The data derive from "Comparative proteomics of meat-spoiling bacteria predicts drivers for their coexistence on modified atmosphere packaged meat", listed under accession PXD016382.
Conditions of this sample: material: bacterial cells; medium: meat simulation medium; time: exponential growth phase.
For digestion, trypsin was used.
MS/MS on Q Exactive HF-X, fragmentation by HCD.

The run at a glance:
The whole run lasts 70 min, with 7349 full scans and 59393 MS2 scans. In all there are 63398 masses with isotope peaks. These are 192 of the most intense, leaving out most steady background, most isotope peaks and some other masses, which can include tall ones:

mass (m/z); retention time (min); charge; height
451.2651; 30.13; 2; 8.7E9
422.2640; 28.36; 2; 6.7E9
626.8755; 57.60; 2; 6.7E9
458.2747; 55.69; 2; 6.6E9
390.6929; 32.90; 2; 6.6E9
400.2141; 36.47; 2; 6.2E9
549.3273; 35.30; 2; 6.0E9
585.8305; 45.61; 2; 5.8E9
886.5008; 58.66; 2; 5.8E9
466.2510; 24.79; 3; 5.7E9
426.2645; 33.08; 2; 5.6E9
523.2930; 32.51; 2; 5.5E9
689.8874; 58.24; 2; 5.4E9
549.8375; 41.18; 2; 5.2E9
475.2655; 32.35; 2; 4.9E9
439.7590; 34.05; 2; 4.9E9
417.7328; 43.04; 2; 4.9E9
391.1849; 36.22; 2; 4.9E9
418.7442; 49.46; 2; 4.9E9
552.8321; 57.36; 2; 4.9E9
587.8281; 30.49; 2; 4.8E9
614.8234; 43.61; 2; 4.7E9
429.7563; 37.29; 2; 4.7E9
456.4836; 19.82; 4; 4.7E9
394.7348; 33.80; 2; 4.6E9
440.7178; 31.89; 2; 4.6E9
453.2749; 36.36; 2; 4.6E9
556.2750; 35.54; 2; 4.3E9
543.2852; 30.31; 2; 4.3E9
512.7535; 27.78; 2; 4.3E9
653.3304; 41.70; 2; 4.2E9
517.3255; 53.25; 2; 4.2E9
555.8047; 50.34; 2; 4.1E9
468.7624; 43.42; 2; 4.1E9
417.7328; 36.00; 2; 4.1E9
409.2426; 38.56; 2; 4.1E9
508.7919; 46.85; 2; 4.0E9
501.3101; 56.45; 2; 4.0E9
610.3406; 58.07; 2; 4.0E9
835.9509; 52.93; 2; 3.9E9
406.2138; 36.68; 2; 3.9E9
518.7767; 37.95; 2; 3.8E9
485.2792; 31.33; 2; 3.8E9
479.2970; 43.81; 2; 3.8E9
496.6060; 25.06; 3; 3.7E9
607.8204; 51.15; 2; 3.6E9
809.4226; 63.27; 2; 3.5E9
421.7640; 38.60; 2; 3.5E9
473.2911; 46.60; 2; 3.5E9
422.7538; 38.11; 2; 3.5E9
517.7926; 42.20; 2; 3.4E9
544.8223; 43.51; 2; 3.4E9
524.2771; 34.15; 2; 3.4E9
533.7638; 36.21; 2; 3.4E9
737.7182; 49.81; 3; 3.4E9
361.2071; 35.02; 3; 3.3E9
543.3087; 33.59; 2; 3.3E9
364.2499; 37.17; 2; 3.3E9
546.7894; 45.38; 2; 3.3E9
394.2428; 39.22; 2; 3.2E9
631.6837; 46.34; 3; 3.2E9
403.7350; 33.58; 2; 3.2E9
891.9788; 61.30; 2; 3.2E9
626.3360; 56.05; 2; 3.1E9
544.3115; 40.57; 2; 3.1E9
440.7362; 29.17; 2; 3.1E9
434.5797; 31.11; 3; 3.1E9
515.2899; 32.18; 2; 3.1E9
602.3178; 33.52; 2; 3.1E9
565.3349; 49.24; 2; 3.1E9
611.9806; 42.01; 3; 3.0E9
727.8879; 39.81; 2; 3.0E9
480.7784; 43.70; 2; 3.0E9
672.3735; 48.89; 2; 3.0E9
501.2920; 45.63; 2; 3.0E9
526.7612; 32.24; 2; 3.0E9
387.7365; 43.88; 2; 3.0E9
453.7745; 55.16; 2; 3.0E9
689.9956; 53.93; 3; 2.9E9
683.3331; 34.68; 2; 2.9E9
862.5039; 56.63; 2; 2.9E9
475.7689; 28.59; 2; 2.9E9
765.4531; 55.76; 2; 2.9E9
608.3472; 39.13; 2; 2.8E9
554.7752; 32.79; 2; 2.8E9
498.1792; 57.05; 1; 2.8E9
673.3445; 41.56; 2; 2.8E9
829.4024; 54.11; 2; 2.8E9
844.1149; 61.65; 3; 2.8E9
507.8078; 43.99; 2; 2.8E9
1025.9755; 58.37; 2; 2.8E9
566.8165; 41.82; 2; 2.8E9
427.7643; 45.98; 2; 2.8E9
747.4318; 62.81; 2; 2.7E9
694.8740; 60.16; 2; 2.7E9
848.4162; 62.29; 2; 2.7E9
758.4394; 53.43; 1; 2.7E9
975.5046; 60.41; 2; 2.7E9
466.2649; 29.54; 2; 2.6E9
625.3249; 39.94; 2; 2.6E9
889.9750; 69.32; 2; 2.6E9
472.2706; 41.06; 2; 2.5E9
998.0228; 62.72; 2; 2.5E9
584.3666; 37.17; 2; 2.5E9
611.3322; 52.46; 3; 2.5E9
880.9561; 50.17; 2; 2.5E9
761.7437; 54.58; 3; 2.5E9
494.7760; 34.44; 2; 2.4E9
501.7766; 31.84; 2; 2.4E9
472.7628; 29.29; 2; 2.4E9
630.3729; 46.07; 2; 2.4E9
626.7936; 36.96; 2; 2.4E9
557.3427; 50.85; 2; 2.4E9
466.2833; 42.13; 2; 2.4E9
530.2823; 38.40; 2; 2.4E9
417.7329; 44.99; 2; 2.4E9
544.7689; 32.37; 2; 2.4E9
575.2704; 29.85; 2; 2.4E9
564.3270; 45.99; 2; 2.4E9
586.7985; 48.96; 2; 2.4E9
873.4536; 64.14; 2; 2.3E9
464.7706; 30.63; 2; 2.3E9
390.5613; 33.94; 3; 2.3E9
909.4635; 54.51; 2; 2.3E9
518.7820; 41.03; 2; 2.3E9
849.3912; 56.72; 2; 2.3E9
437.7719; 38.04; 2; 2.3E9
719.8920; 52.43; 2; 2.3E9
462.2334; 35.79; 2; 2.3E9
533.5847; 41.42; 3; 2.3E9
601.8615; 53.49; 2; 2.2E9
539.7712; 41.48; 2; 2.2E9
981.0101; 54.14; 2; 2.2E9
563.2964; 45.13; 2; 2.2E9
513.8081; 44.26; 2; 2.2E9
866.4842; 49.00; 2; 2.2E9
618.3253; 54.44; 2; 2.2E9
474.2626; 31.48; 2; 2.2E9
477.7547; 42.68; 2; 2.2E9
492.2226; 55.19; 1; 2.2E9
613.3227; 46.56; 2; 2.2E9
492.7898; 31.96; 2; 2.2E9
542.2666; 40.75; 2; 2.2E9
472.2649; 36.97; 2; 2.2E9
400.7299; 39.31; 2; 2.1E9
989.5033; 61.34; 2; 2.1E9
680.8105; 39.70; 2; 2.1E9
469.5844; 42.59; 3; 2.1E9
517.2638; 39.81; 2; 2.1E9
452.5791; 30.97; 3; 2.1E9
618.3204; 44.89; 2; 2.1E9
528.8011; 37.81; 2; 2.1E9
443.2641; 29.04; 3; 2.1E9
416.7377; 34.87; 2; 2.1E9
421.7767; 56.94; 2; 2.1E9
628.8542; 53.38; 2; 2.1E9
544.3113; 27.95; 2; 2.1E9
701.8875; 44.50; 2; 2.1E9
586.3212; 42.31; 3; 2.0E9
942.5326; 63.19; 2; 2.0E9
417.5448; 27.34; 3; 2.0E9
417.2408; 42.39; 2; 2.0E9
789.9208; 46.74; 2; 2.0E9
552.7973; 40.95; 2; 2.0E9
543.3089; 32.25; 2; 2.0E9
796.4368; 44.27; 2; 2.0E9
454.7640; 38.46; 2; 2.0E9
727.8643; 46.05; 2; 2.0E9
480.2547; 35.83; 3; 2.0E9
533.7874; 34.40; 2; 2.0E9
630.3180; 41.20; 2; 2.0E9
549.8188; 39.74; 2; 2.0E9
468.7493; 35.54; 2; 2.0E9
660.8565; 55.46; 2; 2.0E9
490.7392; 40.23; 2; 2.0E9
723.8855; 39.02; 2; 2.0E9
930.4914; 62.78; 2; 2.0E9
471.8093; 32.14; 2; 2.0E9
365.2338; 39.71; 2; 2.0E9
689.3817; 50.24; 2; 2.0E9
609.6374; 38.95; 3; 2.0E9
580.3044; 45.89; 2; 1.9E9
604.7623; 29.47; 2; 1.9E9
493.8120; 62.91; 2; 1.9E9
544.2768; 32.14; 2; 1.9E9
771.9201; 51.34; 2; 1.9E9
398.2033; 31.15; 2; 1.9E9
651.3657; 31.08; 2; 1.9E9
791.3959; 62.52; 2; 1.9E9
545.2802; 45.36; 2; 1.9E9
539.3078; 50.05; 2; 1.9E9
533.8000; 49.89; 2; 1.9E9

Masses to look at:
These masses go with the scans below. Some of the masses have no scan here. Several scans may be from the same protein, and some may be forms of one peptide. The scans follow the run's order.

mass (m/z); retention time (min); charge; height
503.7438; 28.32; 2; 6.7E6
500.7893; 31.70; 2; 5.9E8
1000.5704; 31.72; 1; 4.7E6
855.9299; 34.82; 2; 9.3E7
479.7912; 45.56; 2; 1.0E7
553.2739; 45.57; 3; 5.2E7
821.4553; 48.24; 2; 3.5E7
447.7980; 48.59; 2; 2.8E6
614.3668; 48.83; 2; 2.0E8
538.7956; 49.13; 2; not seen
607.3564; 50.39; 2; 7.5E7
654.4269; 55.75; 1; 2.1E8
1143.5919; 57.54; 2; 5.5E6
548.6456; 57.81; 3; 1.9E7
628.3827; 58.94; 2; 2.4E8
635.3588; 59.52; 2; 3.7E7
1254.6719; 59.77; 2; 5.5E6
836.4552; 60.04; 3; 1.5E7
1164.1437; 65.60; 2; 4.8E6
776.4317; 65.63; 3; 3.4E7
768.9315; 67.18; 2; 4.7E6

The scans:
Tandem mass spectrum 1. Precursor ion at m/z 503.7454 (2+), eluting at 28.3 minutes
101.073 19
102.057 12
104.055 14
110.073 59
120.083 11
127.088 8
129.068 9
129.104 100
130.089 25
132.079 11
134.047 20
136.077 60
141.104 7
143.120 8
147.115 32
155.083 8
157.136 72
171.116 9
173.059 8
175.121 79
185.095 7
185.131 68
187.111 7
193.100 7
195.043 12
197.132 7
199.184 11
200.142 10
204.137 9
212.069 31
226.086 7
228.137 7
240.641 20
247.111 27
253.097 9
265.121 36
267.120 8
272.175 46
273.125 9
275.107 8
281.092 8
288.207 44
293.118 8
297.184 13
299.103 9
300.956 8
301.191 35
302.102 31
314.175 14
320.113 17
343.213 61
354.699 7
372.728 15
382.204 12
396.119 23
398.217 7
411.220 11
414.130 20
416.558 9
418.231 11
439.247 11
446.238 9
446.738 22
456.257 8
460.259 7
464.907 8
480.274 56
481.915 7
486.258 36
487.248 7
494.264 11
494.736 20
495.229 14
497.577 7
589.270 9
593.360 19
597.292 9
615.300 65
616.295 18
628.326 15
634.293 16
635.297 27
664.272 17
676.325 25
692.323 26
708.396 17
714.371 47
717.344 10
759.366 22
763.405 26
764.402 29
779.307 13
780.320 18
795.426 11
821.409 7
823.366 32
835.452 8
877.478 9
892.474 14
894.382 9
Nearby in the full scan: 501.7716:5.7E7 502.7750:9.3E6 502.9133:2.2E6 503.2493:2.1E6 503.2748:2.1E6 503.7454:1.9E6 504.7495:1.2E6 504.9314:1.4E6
Top hit: NN(-nh3)SDLHAPR, doubtful; or N(-nh3)NSDLHAPR, doubtful
Localization is not certain.
Matched peaks (first sequence): 175.12 y1; 343.21 y3; 110.07 immonium H; 480.27 y4; 272.18 y2; 212.07 b2; 396.12 b4-H2O; 414.13 b4; 240.64 y4^2; 494.74 parent-H2O^2; 593.36 y5; 664.27 b6; 495.23 parent-NH3^2; 297.18 y5^2; 195.04 b2-NH3; 795.43 y7; 299.10 b3; 281.09 b3-H2O; 354.70 y6^2; 398.22 y7^2

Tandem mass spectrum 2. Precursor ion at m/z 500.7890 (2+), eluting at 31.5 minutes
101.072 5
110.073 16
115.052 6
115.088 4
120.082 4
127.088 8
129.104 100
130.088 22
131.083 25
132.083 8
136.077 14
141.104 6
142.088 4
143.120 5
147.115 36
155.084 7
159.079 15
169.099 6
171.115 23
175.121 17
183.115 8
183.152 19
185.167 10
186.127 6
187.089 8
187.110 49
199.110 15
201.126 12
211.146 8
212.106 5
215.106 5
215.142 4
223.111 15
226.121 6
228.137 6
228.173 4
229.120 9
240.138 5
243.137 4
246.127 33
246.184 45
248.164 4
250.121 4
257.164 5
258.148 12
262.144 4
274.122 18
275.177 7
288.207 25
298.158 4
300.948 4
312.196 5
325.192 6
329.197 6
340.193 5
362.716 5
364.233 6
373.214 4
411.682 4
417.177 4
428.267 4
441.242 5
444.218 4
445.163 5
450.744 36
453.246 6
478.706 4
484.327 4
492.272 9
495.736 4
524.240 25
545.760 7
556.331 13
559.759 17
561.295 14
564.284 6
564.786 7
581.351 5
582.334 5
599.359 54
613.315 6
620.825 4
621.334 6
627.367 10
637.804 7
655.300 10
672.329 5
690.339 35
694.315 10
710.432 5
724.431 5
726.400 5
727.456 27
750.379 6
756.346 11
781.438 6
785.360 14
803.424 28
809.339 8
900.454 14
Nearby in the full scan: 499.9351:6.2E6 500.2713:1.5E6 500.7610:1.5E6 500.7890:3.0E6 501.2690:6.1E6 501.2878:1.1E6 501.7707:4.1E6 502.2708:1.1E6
Top hit: SWKPNLQK, confident
Matched peaks: 129.10 y1-H2O; 599.36 y5; 147.12 y1; 246.13 a2; 727.46 y6; 130.09 y1-NH3; 274.12 b2; 258.15 y2-NH3; 492.27 parent-NH3^2; 275.18 y2; 613.32 b5; 325.19 PNL internal; 364.23 y6^2; 257.16 y2-H2O; 582.33 y5-NH3; 101.07 immonium Q; 710.43 y6-NH3; 726.40 b6; 298.16 b5-H2O^2

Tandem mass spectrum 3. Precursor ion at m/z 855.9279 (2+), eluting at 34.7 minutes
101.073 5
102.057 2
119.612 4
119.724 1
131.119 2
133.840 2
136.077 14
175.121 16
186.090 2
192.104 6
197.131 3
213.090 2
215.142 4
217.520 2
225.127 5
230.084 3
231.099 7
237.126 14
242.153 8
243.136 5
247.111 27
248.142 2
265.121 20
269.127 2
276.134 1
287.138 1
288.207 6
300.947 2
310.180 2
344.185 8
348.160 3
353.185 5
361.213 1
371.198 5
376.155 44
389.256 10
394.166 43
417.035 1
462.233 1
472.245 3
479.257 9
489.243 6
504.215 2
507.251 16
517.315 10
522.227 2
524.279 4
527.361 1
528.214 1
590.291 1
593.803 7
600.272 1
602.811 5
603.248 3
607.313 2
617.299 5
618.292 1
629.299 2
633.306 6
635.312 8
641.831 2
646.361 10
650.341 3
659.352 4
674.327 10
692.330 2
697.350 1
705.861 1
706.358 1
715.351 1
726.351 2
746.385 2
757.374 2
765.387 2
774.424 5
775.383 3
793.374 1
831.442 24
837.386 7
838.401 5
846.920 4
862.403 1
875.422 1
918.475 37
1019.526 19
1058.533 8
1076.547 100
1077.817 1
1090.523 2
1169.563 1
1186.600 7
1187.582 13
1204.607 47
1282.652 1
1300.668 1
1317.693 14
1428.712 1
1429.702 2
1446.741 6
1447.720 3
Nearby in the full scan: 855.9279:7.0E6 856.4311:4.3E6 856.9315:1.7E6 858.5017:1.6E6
Top hit: YTELQGTSGQEQTIR, confident
Matched peaks: 1076.55 y10; 1204.61 y11; 376.16 b3-H2O; 394.17 b3; 918.48 y8; 247.11 b2-H2O; 831.44 y7; 265.12 b2; 1019.53 y9; 175.12 y1; 507.25 b4; 1317.69 y12; 237.13 a2; 136.08 immonium Y; 1187.58 y11-NH3; 646.36 y5; 389.26 y3; 674.33 b6-H2O; 517.32 y4; 479.26 a4; 1058.53 y10-H2O; 635.31 b5; 242.15 LQ internal; 344.19 TEL internal; 593.80 y11-H2O^2; 231.10 TE internal; 1186.60 y11-H2O; 1446.74 y13; 489.24 b4-H2O; 288.21 y2; 602.81 y11^2; 371.20 ELQ internal; 353.19 ELQ-H2O internal; 225.13 EL-H2O internal; 774.42 y6; 101.07 immonium Q; 243.14 EL internal; 617.30 b5-H2O; 846.92 parent-H2O^2; 659.35 y12^2; 215.14 TI internal; 650.34 y12-H2O^2; 197.13 TI-H2O internal; 472.25 TELQ internal; 692.33 b6; 213.09 TE-H2O internal; 102.06 immonium E; 765.39 y14-H2O^2; 1429.70 y13-NH3; 186.09 QG internal; 607.31 a5; 269.13 QGT-H2O internal; 1300.67 y12-NH3; 287.14 QGT internal; 862.40 b8-H2O

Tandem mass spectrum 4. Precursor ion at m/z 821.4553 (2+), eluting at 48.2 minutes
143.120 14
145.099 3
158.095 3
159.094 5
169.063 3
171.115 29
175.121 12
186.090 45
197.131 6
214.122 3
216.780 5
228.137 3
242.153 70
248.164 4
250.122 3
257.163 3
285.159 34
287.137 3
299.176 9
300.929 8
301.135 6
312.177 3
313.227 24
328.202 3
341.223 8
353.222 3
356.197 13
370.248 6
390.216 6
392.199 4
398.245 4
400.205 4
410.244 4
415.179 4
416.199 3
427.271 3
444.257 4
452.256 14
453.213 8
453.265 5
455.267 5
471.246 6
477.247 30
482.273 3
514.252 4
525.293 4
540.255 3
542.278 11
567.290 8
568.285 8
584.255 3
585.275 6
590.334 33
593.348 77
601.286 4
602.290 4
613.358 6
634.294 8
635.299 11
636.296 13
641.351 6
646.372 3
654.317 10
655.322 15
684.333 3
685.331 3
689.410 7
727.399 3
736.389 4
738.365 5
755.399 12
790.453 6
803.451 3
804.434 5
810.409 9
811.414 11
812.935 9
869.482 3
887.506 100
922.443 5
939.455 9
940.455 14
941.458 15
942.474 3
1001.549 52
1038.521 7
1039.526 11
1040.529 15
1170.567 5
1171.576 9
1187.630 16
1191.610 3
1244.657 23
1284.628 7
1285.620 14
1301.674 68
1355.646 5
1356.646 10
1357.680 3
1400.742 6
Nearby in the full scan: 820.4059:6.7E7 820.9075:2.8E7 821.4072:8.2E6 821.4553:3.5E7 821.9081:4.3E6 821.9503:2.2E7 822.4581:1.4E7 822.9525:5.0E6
Top hit: VAAVGGWNPTVISSQR, fairly confident
Matched peaks: 887.51 y8; 242.15 b3; 1301.67 y12; 1001.55 y9; 285.16 AVGG internal; 590.33 y5; 477.25 y4; 171.12 b2; 313.23 a4; 1244.66 y11; 1187.63 y10; 143.12 a2; 755.40 b8; 175.12 y1; 299.18 AAVG internal; 812.94 parent-NH3^2; 341.22 b4; 613.36 a7; 390.22 y3; 301.14 WN internal; 641.35 b7; 1400.74 y13; 790.45 y7; 370.25 a5; 738.37 b8-NH3; 159.09 immonium W; 455.27 b6; 415.18 GGWN internal; 736.39 y14^2; 444.26 y8^2; 400.21 VGGW internal; 398.25 b5; 158.10 y1-NH3; 214.12 VGG internal; 427.27 a6; 727.40 a8; 228.14 AVG internal

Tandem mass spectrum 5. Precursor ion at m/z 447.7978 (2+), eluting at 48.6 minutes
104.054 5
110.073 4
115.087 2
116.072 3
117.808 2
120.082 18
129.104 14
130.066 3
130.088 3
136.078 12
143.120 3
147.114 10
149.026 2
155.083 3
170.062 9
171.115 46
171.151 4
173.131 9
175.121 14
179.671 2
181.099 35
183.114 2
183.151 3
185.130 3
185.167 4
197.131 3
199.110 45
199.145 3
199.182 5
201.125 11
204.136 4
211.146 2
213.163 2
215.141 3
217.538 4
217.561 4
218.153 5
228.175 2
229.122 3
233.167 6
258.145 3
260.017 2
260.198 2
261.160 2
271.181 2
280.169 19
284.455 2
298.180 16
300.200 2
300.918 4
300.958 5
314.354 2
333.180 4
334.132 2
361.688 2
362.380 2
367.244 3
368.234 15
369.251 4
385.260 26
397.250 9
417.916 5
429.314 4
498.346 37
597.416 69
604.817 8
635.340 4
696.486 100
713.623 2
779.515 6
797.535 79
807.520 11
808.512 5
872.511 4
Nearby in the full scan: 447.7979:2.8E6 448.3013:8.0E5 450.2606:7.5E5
Top hit: PTVVLPLR, confident
Matched peaks: 696.49 y6; 797.54 y7; 597.42 y5; 171.12 a2; 199.11 b2; 498.35 y4; 181.10 b2-H2O; 385.26 y3; 280.17 b3-H2O; 298.18 b3; 368.23 y3-NH3; 175.12 y1; 201.13 TV internal; 397.25 b4; 173.13 TV-CO internal; 171.15 VV-CO internal; 369.25 a4; 185.17 VL-CO internal; 183.15 LP-CO internal; 199.15 VV internal; 213.16 VL internal; 211.15 LP internal; 183.11 TV-H2O internal; 271.18 y2-NH3

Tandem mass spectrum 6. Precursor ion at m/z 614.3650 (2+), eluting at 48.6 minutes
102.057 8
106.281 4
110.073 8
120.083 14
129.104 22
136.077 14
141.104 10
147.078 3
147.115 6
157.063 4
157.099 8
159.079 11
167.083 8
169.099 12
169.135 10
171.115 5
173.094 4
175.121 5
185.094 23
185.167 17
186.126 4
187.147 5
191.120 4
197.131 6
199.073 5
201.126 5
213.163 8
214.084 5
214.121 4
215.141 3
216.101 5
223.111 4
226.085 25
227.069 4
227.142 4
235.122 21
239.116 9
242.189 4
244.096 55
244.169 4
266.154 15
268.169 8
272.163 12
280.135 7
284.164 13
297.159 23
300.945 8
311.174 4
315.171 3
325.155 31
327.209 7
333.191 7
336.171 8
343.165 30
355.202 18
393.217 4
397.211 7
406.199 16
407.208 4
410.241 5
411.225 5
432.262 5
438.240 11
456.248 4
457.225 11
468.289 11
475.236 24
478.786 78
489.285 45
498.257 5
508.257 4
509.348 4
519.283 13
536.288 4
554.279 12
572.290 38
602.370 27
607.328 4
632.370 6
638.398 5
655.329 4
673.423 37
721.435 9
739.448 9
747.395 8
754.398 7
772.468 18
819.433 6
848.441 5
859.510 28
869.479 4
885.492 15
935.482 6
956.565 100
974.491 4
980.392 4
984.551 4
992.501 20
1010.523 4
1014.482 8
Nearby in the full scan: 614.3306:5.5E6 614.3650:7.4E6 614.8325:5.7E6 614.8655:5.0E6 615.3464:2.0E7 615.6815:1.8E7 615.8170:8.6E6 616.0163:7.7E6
Top hit: TGIPSVALGVASR, confident
Matched peaks: 956.57 y10; 478.79 y10^2; 489.29 y5; 859.51 y9; 602.37 y6; 772.47 y8; 355.20 GIPS internal; 266.15 PSV-H2O internal; 284.16 PSV internal; 272.16 b3; 159.08 b2; 468.29 PSVAL internal; 438.24 b5-H2O; 721.44 b8-H2O; 739.45 b8; 268.17 GIP internal; 333.19 y3; 175.12 y1; 432.26 y4; 456.25 b5; 244.17 a3; 315.17 GVAS internal
Probably mixed in: KLPAVETLGSTDIIGSDK (3+), giving 147.12 y1; 242.19 b2; 406.20 y4; 509.35 b5; 519.28 y5; 632.37 y6; 638.40 b6; 747.40 y7; 848.44 y8; 935.48 y9; 992.50 y10

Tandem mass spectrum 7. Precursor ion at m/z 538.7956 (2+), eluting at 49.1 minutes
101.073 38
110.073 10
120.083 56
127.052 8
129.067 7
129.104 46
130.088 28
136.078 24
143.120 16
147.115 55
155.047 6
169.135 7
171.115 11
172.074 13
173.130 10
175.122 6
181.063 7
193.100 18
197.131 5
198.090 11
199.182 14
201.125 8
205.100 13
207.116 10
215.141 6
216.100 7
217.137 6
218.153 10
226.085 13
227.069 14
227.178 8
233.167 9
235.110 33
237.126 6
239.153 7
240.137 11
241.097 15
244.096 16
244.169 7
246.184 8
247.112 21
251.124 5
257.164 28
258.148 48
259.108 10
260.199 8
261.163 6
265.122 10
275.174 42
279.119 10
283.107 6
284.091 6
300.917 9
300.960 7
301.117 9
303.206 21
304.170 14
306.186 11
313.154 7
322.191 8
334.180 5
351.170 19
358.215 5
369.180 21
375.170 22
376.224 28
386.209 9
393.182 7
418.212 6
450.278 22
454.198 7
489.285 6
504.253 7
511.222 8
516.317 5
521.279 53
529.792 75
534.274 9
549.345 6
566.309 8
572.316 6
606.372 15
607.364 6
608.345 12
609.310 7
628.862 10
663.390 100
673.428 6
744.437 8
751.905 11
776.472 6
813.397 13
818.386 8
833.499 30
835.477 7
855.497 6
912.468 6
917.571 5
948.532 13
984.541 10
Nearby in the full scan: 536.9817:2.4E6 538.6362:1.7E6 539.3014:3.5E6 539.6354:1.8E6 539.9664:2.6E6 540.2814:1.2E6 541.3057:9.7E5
Top hit: QDGLGGVFGVK, confident
Matched peaks: 663.39 y7; 529.79 parent-H2O^2; 120.08 immonium F; 147.12 y1; 129.10 y1-H2O; 275.17 y5^2; 101.07 a1; 833.50 y9; 130.09 y1-NH3; 450.28 y4; 303.21 y3; 143.12 GL-CO internal; 244.10 b2; 606.37 y6; 304.17 GVF internal; 227.07 b2-NH3; 226.09 b2-H2O; 948.53 y10; 205.10 FG internal; 813.40 b9-H2O; 171.12 GL internal; 301.12 b3; 511.22 b6-NH3; 246.18 y2; 454.20 b5-NH3; 609.31 b7-H2O; 216.10 a2; 283.11 b3-H2O; 284.09 b3-NH3; 912.47 b10-H2O; 776.47 y8; 549.35 y5

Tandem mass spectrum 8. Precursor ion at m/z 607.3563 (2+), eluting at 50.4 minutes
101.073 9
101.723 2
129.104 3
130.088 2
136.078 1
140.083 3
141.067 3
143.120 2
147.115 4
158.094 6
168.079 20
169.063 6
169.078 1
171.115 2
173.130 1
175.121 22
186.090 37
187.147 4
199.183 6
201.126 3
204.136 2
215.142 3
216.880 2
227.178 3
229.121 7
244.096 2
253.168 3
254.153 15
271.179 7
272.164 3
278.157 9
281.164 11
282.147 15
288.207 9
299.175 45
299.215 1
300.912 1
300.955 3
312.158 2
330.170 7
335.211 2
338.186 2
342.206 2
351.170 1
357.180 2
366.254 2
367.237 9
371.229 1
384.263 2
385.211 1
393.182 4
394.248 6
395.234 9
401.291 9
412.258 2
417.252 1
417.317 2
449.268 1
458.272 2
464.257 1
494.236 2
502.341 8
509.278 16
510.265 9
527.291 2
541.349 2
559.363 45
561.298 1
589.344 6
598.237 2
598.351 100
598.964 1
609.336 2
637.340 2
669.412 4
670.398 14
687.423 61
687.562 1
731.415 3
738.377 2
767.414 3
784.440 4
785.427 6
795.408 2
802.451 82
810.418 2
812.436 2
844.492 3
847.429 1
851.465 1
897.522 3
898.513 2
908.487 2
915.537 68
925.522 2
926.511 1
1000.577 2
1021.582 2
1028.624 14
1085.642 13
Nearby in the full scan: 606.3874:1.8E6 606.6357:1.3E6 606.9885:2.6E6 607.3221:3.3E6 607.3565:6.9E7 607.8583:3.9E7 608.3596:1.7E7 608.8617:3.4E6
Top hit: QGILDQGTLLR, confident
Matched peaks: 598.35 parent-H2O^2; 802.45 y7; 915.54 y8; 687.42 y6; 299.18 b3; 559.36 y5; 186.09 b2; 175.12 y1; 168.08 b2-H2O; 509.28 b5-H2O; 254.15 GTL-H2O internal; 282.15 b3-NH3; 670.40 y6-NH3; 1028.62 y9; 1085.64 y10; 281.16 b3-H2O; 288.21 y2; 101.07 a1; 510.27 b5-NH3; 401.29 y3; 395.23 b4-NH3; 502.34 y4; 271.18 a3; 229.12 LD internal; 785.43 y7-NH3; 394.25 b4-H2O; 169.06 b2-NH3; 158.09 a2; 199.18 IL-CO internal; 784.44 y7-H2O; 187.15 TL-CO internal; 669.41 y6-H2O; 215.14 TL internal; 227.18 IL internal; 897.52 y8-H2O; 272.16 GTL internal; 357.18 LDQ internal; 143.12 GI-CO internal; 898.51 y8-NH3; 458.27 y8^2; 527.29 b5; 342.21 ILD internal; 384.26 y3-NH3; 795.41 b8-H2O; 412.26 b4; 637.34 b6-H2O; 171.12 GI internal; 1021.58 b10-H2O; 335.21 y6-H2O^2; 908.49 b9-H2O; 244.10 DQ internal; 541.35 y5-H2O; 926.51 b9; 449.27 y8-H2O^2
Probably mixed in: LSHISTGGGASLEYLEGK (3+), giving 147.12 y1; 201.13 b2; 204.14 y2; 338.19 b3; 609.34 y5; 738.38 y6; 810.42 b9; 851.47 y7

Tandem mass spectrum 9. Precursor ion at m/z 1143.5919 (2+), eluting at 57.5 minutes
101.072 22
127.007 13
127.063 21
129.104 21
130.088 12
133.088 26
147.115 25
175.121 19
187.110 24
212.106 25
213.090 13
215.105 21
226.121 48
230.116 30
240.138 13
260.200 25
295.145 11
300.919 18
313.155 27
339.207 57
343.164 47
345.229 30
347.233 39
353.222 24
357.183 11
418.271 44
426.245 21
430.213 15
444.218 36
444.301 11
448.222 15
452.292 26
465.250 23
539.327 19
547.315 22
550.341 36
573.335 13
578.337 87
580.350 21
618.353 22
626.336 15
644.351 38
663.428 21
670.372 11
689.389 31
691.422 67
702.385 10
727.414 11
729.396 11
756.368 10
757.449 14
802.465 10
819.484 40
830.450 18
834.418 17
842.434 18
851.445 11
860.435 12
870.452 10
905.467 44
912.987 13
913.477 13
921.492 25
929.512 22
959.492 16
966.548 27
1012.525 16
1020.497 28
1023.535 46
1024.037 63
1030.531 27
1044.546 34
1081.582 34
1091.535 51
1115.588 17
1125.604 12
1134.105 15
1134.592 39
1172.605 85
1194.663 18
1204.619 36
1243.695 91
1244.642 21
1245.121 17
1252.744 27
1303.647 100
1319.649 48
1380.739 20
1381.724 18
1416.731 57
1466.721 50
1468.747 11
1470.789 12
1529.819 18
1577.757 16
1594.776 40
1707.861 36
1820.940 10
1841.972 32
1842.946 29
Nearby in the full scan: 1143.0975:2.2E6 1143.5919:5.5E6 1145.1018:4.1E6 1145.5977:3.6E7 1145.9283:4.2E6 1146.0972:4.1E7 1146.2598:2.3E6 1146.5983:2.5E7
Top hit: DVQTPNTLIMGADVQEEVGLR with an M+1 precursor, confident
Matched peaks: 1303.65 y12; 1172.61 y11; 1416.73 y13; 343.16 b3; 1134.59 parent-NH3^2; 444.22 b4; 1044.55 y9; 1841.97 y17; 345.23 y3; 313.16 TPN internal; 921.49 y17^2; 187.11 a2; 101.07 immonium Q; 929.51 y8; 215.11 b2; 175.12 y1; 539.33 PNTLI internal; 830.45 y7; 1529.82 y14; 1115.59 y10; 1134.11 parent-H2O^2; 573.34 y5; 912.99 y17-NH3^2; 444.30 y4; 357.18 VQE internal; 851.45 b8-H2O; 670.37 PNTLIM internal; 295.15 TPN-H2O internal; 756.37 b7; 702.39 y6

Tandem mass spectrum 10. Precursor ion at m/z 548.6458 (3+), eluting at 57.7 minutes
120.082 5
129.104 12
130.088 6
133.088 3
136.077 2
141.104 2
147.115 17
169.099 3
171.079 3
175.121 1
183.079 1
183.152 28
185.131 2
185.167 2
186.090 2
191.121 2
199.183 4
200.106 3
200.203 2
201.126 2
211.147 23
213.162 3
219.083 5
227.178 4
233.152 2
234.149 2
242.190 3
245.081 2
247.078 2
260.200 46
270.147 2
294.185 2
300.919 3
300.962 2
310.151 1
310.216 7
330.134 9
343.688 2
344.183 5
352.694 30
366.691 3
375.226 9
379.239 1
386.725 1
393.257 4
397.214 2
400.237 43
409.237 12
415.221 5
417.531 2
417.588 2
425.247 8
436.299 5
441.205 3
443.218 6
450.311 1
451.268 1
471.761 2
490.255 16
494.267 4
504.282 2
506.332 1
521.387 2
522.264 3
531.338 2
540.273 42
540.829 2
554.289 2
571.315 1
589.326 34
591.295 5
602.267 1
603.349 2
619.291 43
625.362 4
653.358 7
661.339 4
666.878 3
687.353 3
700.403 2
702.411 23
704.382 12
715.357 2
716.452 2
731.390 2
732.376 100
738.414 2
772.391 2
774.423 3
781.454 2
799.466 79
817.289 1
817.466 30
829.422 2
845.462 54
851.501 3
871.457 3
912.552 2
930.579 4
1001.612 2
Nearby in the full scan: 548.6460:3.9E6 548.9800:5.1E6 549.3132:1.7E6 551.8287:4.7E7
Top hit: AFRDELLPLVN(deam)DIK, confident
Matched peaks: 732.38 b6; 799.47 y7; 845.46 b7; 260.20 y2; 400.24 y7^2; 619.29 b5; 540.27 PLVN(deam)D internal; 589.33 y5; 817.47 a7; 183.15 LP-CO internal; 211.15 LP internal; 702.41 y6; 147.12 y1; 490.26 y4; 704.38 a6; 129.10 y1-H2O; 375.23 y3; 330.13 VN(deam)D internal; 425.25 PLVN(deam) internal; 310.22 PLV internal; 653.36 PLVN(deam)DI internal; 130.09 y1-NH3; 443.22 LVN(deam)D internal; 120.08 immonium F; 591.30 a5; 199.18 LL-CO internal; 227.18 LL internal; 366.69 b6^2; 242.19 y2-H2O; 213.16 LV internal; 781.45 y7-H2O; 185.17 LV-CO internal; 912.55 y8; 245.08 DE internal; 471.76 b8^2; 191.12 a2; 602.27 b5-NH3; 571.32 y5-H2O; 310.15 b5^2

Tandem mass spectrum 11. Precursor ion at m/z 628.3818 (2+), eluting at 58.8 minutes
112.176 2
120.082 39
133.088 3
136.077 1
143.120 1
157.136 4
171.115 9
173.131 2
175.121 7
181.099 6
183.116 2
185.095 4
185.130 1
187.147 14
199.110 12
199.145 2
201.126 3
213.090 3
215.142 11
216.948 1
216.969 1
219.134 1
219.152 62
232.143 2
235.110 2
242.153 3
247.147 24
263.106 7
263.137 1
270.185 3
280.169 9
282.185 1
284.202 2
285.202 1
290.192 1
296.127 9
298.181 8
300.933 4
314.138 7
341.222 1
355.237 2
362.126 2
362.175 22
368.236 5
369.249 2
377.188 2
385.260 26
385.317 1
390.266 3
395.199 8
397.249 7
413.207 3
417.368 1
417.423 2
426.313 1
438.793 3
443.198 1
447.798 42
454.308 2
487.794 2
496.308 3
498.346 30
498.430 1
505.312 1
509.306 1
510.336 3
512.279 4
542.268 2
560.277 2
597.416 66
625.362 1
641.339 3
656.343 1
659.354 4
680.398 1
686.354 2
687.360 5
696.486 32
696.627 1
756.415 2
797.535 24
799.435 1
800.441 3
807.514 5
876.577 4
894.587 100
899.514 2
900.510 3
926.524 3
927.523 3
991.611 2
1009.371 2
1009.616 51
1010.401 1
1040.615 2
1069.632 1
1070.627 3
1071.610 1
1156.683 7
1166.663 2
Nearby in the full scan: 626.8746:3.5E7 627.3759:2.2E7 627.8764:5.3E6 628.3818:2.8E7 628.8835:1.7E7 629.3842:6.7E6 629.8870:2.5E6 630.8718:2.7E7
Compared with scan 5, the neutral mass is about 361.17 Da heavier. The peaks in common include scan 5's y1, y3, y4, y5, y6 and y7. Shifted by that mass: that scan's b2 to 560.28 (b5 here), b3 to 659.35 (b6 here).
Top hit: VFDPTVVLPLR, confident
Matched peaks: 894.59 y8; 597.42 y5; 219.15 a2; 1009.62 y9; 447.80 y8^2; 120.08 immonium F; 696.49 y6; 498.35 y4; 385.26 y3; 247.15 b2; 797.54 y7; 362.18 b3; 199.11 PT internal; 280.17 PTV-H2O internal; 171.12 PT-CO internal; 296.13 DPT-H2O internal; 298.18 PTV internal; 397.25 PTVV internal; 1156.68 y10; 314.14 DPT internal; 175.12 y1; 263.11 FD internal; 181.10 PT-H2O internal; 368.24 y3-NH3; 659.35 b6; 876.58 y8-H2O; 185.10 DP-CO internal; 413.21 DPTV internal; 438.79 y8-H2O^2; 510.34 PTVVL internal; 641.34 b6-H2O; 213.09 DP internal; 201.13 TV internal; 390.27 y7-H2O^2; 496.31 y9-H2O^2; 173.13 TV-CO internal; 560.28 b5; 183.12 TV-H2O internal; 542.27 b5-H2O; 991.61 y9-H2O; 235.11 FD-CO internal; 199.15 VV internal; 505.31 y9^2
Probably mixed in: AIGLVIPELDGR (2+), giving 185.13 b2; 232.14 y2; 242.15 b3; 355.24 b4; 454.31 b5; 686.35 y6; 799.44 y7

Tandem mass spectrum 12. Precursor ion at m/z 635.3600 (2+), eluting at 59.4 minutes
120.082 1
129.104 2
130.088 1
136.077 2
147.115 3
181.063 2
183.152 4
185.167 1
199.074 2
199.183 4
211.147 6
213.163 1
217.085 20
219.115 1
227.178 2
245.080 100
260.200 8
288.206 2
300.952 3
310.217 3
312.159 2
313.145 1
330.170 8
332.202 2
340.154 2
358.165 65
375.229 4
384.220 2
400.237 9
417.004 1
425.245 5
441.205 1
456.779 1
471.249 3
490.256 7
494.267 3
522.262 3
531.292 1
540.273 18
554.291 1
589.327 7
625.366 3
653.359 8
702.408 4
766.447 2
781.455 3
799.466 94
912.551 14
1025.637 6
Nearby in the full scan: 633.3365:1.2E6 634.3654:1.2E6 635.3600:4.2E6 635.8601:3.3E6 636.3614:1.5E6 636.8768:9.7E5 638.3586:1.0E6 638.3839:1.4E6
Top hit: DELLPLVDDIK, confident
Matched peaks: 245.08 b2; 799.47 y7; 358.17 b3; 217.09 a2; 540.27 PLVDD internal; 912.55 y8; 400.24 y7^2; 260.20 y2; 653.36 PLVDDI internal; 330.17 a3; 490.26 y4; 589.33 y5; 1025.64 y9; 211.15 LP internal; 425.25 PLVD internal; 183.15 LP-CO internal; 199.18 LL-CO internal; 702.41 y6; 375.23 y3; 147.12 y1; 471.25 b4; 310.22 PLV internal; 781.46 y7-H2O; 129.10 y1-H2O; 340.15 b3-H2O; 227.18 LL internal; 456.78 y8^2; 130.09 y1-NH3; 213.16 LV internal; 185.17 LV-CO internal

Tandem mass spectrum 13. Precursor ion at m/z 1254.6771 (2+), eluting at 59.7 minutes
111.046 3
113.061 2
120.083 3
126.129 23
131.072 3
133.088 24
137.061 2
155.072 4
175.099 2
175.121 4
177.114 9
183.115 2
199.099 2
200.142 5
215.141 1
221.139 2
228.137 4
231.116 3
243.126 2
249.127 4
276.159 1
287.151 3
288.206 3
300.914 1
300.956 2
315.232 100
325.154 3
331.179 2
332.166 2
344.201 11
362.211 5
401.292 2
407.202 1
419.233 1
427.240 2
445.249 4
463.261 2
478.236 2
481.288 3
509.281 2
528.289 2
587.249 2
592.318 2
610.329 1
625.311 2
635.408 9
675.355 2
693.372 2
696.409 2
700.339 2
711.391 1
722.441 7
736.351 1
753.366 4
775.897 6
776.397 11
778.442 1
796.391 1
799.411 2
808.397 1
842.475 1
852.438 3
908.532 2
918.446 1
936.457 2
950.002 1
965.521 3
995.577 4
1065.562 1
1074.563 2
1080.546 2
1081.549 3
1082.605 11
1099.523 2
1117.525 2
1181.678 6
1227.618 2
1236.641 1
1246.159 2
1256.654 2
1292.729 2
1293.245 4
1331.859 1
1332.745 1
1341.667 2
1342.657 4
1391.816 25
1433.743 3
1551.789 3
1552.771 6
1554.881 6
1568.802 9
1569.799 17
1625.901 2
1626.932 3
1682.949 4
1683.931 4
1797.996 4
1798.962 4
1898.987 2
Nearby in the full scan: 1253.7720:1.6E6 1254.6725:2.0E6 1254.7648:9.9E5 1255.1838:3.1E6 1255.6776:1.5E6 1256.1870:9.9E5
Top hit: FTLFTTN(deam)GAYPIVSSSVSPHLLR, confident
Matched peaks: 1391.82 y13; 344.20 b3-H2O; 1082.61 y10; 635.41 y5; 722.44 y6; 1554.88 y14; 1181.68 y11; 362.21 b3; 1682.95 y16; 1798.00 y17; 445.25 AYPI internal; 175.12 y1; 249.13 b2; 995.58 y9; 231.12 b2-H2O; 120.08 immonium F; 481.29 a4; 288.21 y2; 696.41 y13^2; 693.37 b6-H2O; 1246.16 parent-NH3^2; 1625.90 y15; 509.28 b4; 332.17 AYP internal; 463.26 TLFT internal; 908.53 y8; 1898.99 y18; 1099.52 b10-H2O; 592.32 b5-H2O; 1117.53 b10; 401.29 y3; 936.46 b9-H2O; 711.39 b6; 808.40 b7-H2O; 950.00 y18^2; 1065.56 y10-NH3; 610.33 b5

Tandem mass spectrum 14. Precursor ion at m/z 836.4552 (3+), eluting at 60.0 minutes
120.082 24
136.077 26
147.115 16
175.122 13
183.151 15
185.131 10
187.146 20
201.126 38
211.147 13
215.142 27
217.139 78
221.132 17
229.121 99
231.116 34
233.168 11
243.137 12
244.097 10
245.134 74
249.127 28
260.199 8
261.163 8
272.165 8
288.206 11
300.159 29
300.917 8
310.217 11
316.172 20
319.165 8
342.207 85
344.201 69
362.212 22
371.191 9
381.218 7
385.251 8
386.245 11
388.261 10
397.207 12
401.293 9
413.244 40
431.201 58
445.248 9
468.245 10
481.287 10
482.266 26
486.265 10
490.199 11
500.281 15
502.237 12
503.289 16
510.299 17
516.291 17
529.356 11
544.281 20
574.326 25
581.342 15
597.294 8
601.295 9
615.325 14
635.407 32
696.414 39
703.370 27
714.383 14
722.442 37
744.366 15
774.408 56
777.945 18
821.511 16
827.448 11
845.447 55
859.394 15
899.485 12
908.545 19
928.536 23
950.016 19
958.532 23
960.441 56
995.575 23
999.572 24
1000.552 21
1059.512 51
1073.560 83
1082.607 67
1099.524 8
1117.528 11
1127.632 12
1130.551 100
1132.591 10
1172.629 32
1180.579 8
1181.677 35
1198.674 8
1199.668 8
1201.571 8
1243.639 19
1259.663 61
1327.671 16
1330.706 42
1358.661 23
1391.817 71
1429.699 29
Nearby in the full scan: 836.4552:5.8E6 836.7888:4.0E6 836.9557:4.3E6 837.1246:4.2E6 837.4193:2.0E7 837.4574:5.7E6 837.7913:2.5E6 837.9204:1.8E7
Compared with scan 13, this peptide measures about 1.00 Da lighter. Recurring here: scan 13's y5, y6, y8, y9, y10, y11, y13 and y13^2.
Top hit: FTLFTTNGAYPIVSSSVSPHLLR, confident
Matched peaks: 1391.82 y13; 344.20 b3-H2O; 1082.61 y10; 696.41 y13^2; 722.44 y6; 1181.68 y11; 231.12 b2-H2O; 635.41 y5; 249.13 b2; 136.08 immonium Y; 120.08 immonium F; 995.58 y9; 362.21 b3; 908.55 y8; 777.95 y14^2; 221.13 a2; 821.51 y7; 175.12 y1; 310.22 PIV internal; 288.21 y2; 445.25 AYPI internal; 401.29 y3; 1099.52 b10-NH3; 261.16 y4-NH3^2
Probably mixed in: MLADIAVTDFDTFSK (2+), giving 147.12 y1; 245.13 b2; 316.17 b3; 381.22 y3; 431.20 b4; 482.27 y4; 597.29 y5; 615.33 b6; 744.37 y6; 859.39 y7; 960.44 y8; 1059.51 y9; 1130.55 y10; 1243.64 y11; 1358.66 y12; 1429.70 y13

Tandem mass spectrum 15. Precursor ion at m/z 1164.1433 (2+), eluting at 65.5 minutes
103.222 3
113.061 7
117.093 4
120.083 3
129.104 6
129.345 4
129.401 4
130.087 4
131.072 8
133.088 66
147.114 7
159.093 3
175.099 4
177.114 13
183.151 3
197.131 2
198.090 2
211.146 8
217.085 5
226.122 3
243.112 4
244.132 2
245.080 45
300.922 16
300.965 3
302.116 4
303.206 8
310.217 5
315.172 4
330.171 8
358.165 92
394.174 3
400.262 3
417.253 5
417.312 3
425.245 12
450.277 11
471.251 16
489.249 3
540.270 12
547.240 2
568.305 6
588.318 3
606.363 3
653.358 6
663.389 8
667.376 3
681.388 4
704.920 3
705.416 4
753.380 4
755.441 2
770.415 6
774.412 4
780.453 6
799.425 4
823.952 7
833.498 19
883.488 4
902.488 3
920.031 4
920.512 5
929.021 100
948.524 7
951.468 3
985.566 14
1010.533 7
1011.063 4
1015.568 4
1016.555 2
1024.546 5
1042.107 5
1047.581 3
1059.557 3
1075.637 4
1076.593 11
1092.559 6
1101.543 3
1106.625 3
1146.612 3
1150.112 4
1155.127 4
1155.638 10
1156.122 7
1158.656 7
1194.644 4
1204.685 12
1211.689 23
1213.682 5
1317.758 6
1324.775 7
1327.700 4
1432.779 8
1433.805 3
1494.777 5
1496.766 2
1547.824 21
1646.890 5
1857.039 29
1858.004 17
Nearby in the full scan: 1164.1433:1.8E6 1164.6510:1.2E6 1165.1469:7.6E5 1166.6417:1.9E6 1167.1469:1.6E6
Compared with scan 12, this peptide measures about 1057.57 Da heavier. The peaks in common include scan 12's b2, b3, b4 and y1. Moved by the same mass: that scan's y2 to 1317.76 (y13 here), y3 to 1432.78 (y14 here), y4 to 1547.82 (y15 here), y5 to 1646.89 (y16 here), y7 to 1857.04 (y18 here).
Top hit: DELLPLVDDIKQDGLGGVFGVK, confident
Matched peaks: 929.02 y18^2; 358.17 b3; 245.08 b2; 1857.04 y18; 1547.82 y15; 833.50 y9; 471.25 b4; 985.57 y19^2; 540.27 PLVDD internal; 1204.69 y12; 425.25 PLVD internal; 450.28 y4; 1076.59 y11; 1155.64 parent-NH3^2; 303.21 y3; 330.17 a3; 663.39 y7; 1432.78 y14; 211.15 LP internal; 948.52 y10; 823.95 y16^2; 147.11 y1; 780.45 b7; 129.10 y1-H2O; 653.36 PLVDDI internal; 568.31 b5; 1317.76 y13; 1494.78 b13; 1646.89 y16; 1042.11 y20^2; 920.51 y18-NH3^2; 310.22 PLV internal; 217.09 a2; 774.41 y15^2; 681.39 b6; 1155.13 parent-H2O^2; 130.09 y1-NH3; 606.36 y6; 1106.63 y21^2; 1059.56 y11-NH3; 120.08 immonium F; 183.15 LP-CO internal

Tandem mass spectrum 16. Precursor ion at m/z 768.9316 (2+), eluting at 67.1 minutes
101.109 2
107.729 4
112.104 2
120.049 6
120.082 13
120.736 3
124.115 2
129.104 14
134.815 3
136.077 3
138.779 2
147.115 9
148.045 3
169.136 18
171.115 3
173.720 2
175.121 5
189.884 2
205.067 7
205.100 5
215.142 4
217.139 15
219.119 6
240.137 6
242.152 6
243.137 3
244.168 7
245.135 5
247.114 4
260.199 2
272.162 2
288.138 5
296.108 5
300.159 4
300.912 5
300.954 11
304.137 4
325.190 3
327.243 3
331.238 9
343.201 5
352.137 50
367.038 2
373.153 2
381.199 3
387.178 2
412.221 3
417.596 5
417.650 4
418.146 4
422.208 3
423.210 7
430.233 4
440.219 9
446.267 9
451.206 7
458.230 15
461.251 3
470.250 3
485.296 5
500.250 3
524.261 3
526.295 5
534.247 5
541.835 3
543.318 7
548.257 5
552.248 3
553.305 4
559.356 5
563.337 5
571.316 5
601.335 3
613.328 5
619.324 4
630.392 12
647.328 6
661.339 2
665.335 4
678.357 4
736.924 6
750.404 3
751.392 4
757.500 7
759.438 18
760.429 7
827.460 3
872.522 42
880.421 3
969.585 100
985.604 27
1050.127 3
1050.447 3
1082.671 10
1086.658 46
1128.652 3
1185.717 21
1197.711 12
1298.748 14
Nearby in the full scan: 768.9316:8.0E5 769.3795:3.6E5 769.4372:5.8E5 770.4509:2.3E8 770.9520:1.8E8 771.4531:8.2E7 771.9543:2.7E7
Top hit: FGM(ox)VTILEALDALK, confident
Matched peaks: 352.14 b3; 1086.66 y10; 872.52 y8; 985.60 y9; 1185.72 y11; 759.44 y7; 129.10 y1-H2O; 120.08 immonium F; 630.39 y6; 446.27 y4; 331.24 y3; 147.12 y1; 760.43 parent-NH3^2; 451.21 b4; 423.21 a4; 647.33 b6-H2O; 205.10 b2; 534.25 b5-H2O; 559.36 y5; 288.14 b3-CH4SO; 665.34 b6; 300.16 ALD internal; 304.14 GM(ox)V internal; 461.25 M(ox)VTI internal; 552.25 b5; 524.26 a5; 260.20 y2; 101.11 immonium K

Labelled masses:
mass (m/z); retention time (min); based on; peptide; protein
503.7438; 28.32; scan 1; NN(-nh3)SDLHAPR (only a guess); pepA, if the peptide is right
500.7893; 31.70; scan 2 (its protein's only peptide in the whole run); SWKPNLQK; rpmB (rests on one peptide)
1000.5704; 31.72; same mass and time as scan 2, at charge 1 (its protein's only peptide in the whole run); SWKPNLQK; rpmB (rests on one peptide)
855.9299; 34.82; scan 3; YTELQGTSGQEQTIR; pepA
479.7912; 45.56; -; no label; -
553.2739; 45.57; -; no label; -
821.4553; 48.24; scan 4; VAAVGGWNPTVISSQR; pepA
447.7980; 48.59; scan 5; PTVVLPLR; pepA
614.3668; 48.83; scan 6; TGIPSVALGVASR; pepA
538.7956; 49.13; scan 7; QDGLGGVFGVK; pepA
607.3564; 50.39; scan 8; QGILDQGTLLR; pepA
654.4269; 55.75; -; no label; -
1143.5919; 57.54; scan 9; DVQTPNTLIMGADVQEEVGLR with an M+1 precursor; pepA
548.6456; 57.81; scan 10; AFRDELLPLVN(deam)DIK; a variant or close relative of pepA
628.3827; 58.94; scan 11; VFDPTVVLPLR; pepA
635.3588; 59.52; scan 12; DELLPLVDDIK; pepA
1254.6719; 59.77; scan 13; FTLFTTN(deam)GAYPIVSSSVSPHLLR; pepA
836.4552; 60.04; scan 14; FTLFTTNGAYPIVSSSVSPHLLR; pepA
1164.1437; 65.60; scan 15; DELLPLVDDIKQDGLGGVFGVK; pepA
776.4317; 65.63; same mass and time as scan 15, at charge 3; DELLPLVDDIKQDGLGGVFGVK; pepA
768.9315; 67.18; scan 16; FGM(ox)VTILEALDALK; pepA

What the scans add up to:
- Scans 3, 4, 5, 6, 7, 8, 9, 10, 11, 12, 13, 14, 15 and 16: 13 peptides of Glutamyl aminopeptidase (pepA, A0A9Q3SUW3) or of its close relatives. Scan 1 may belong here too.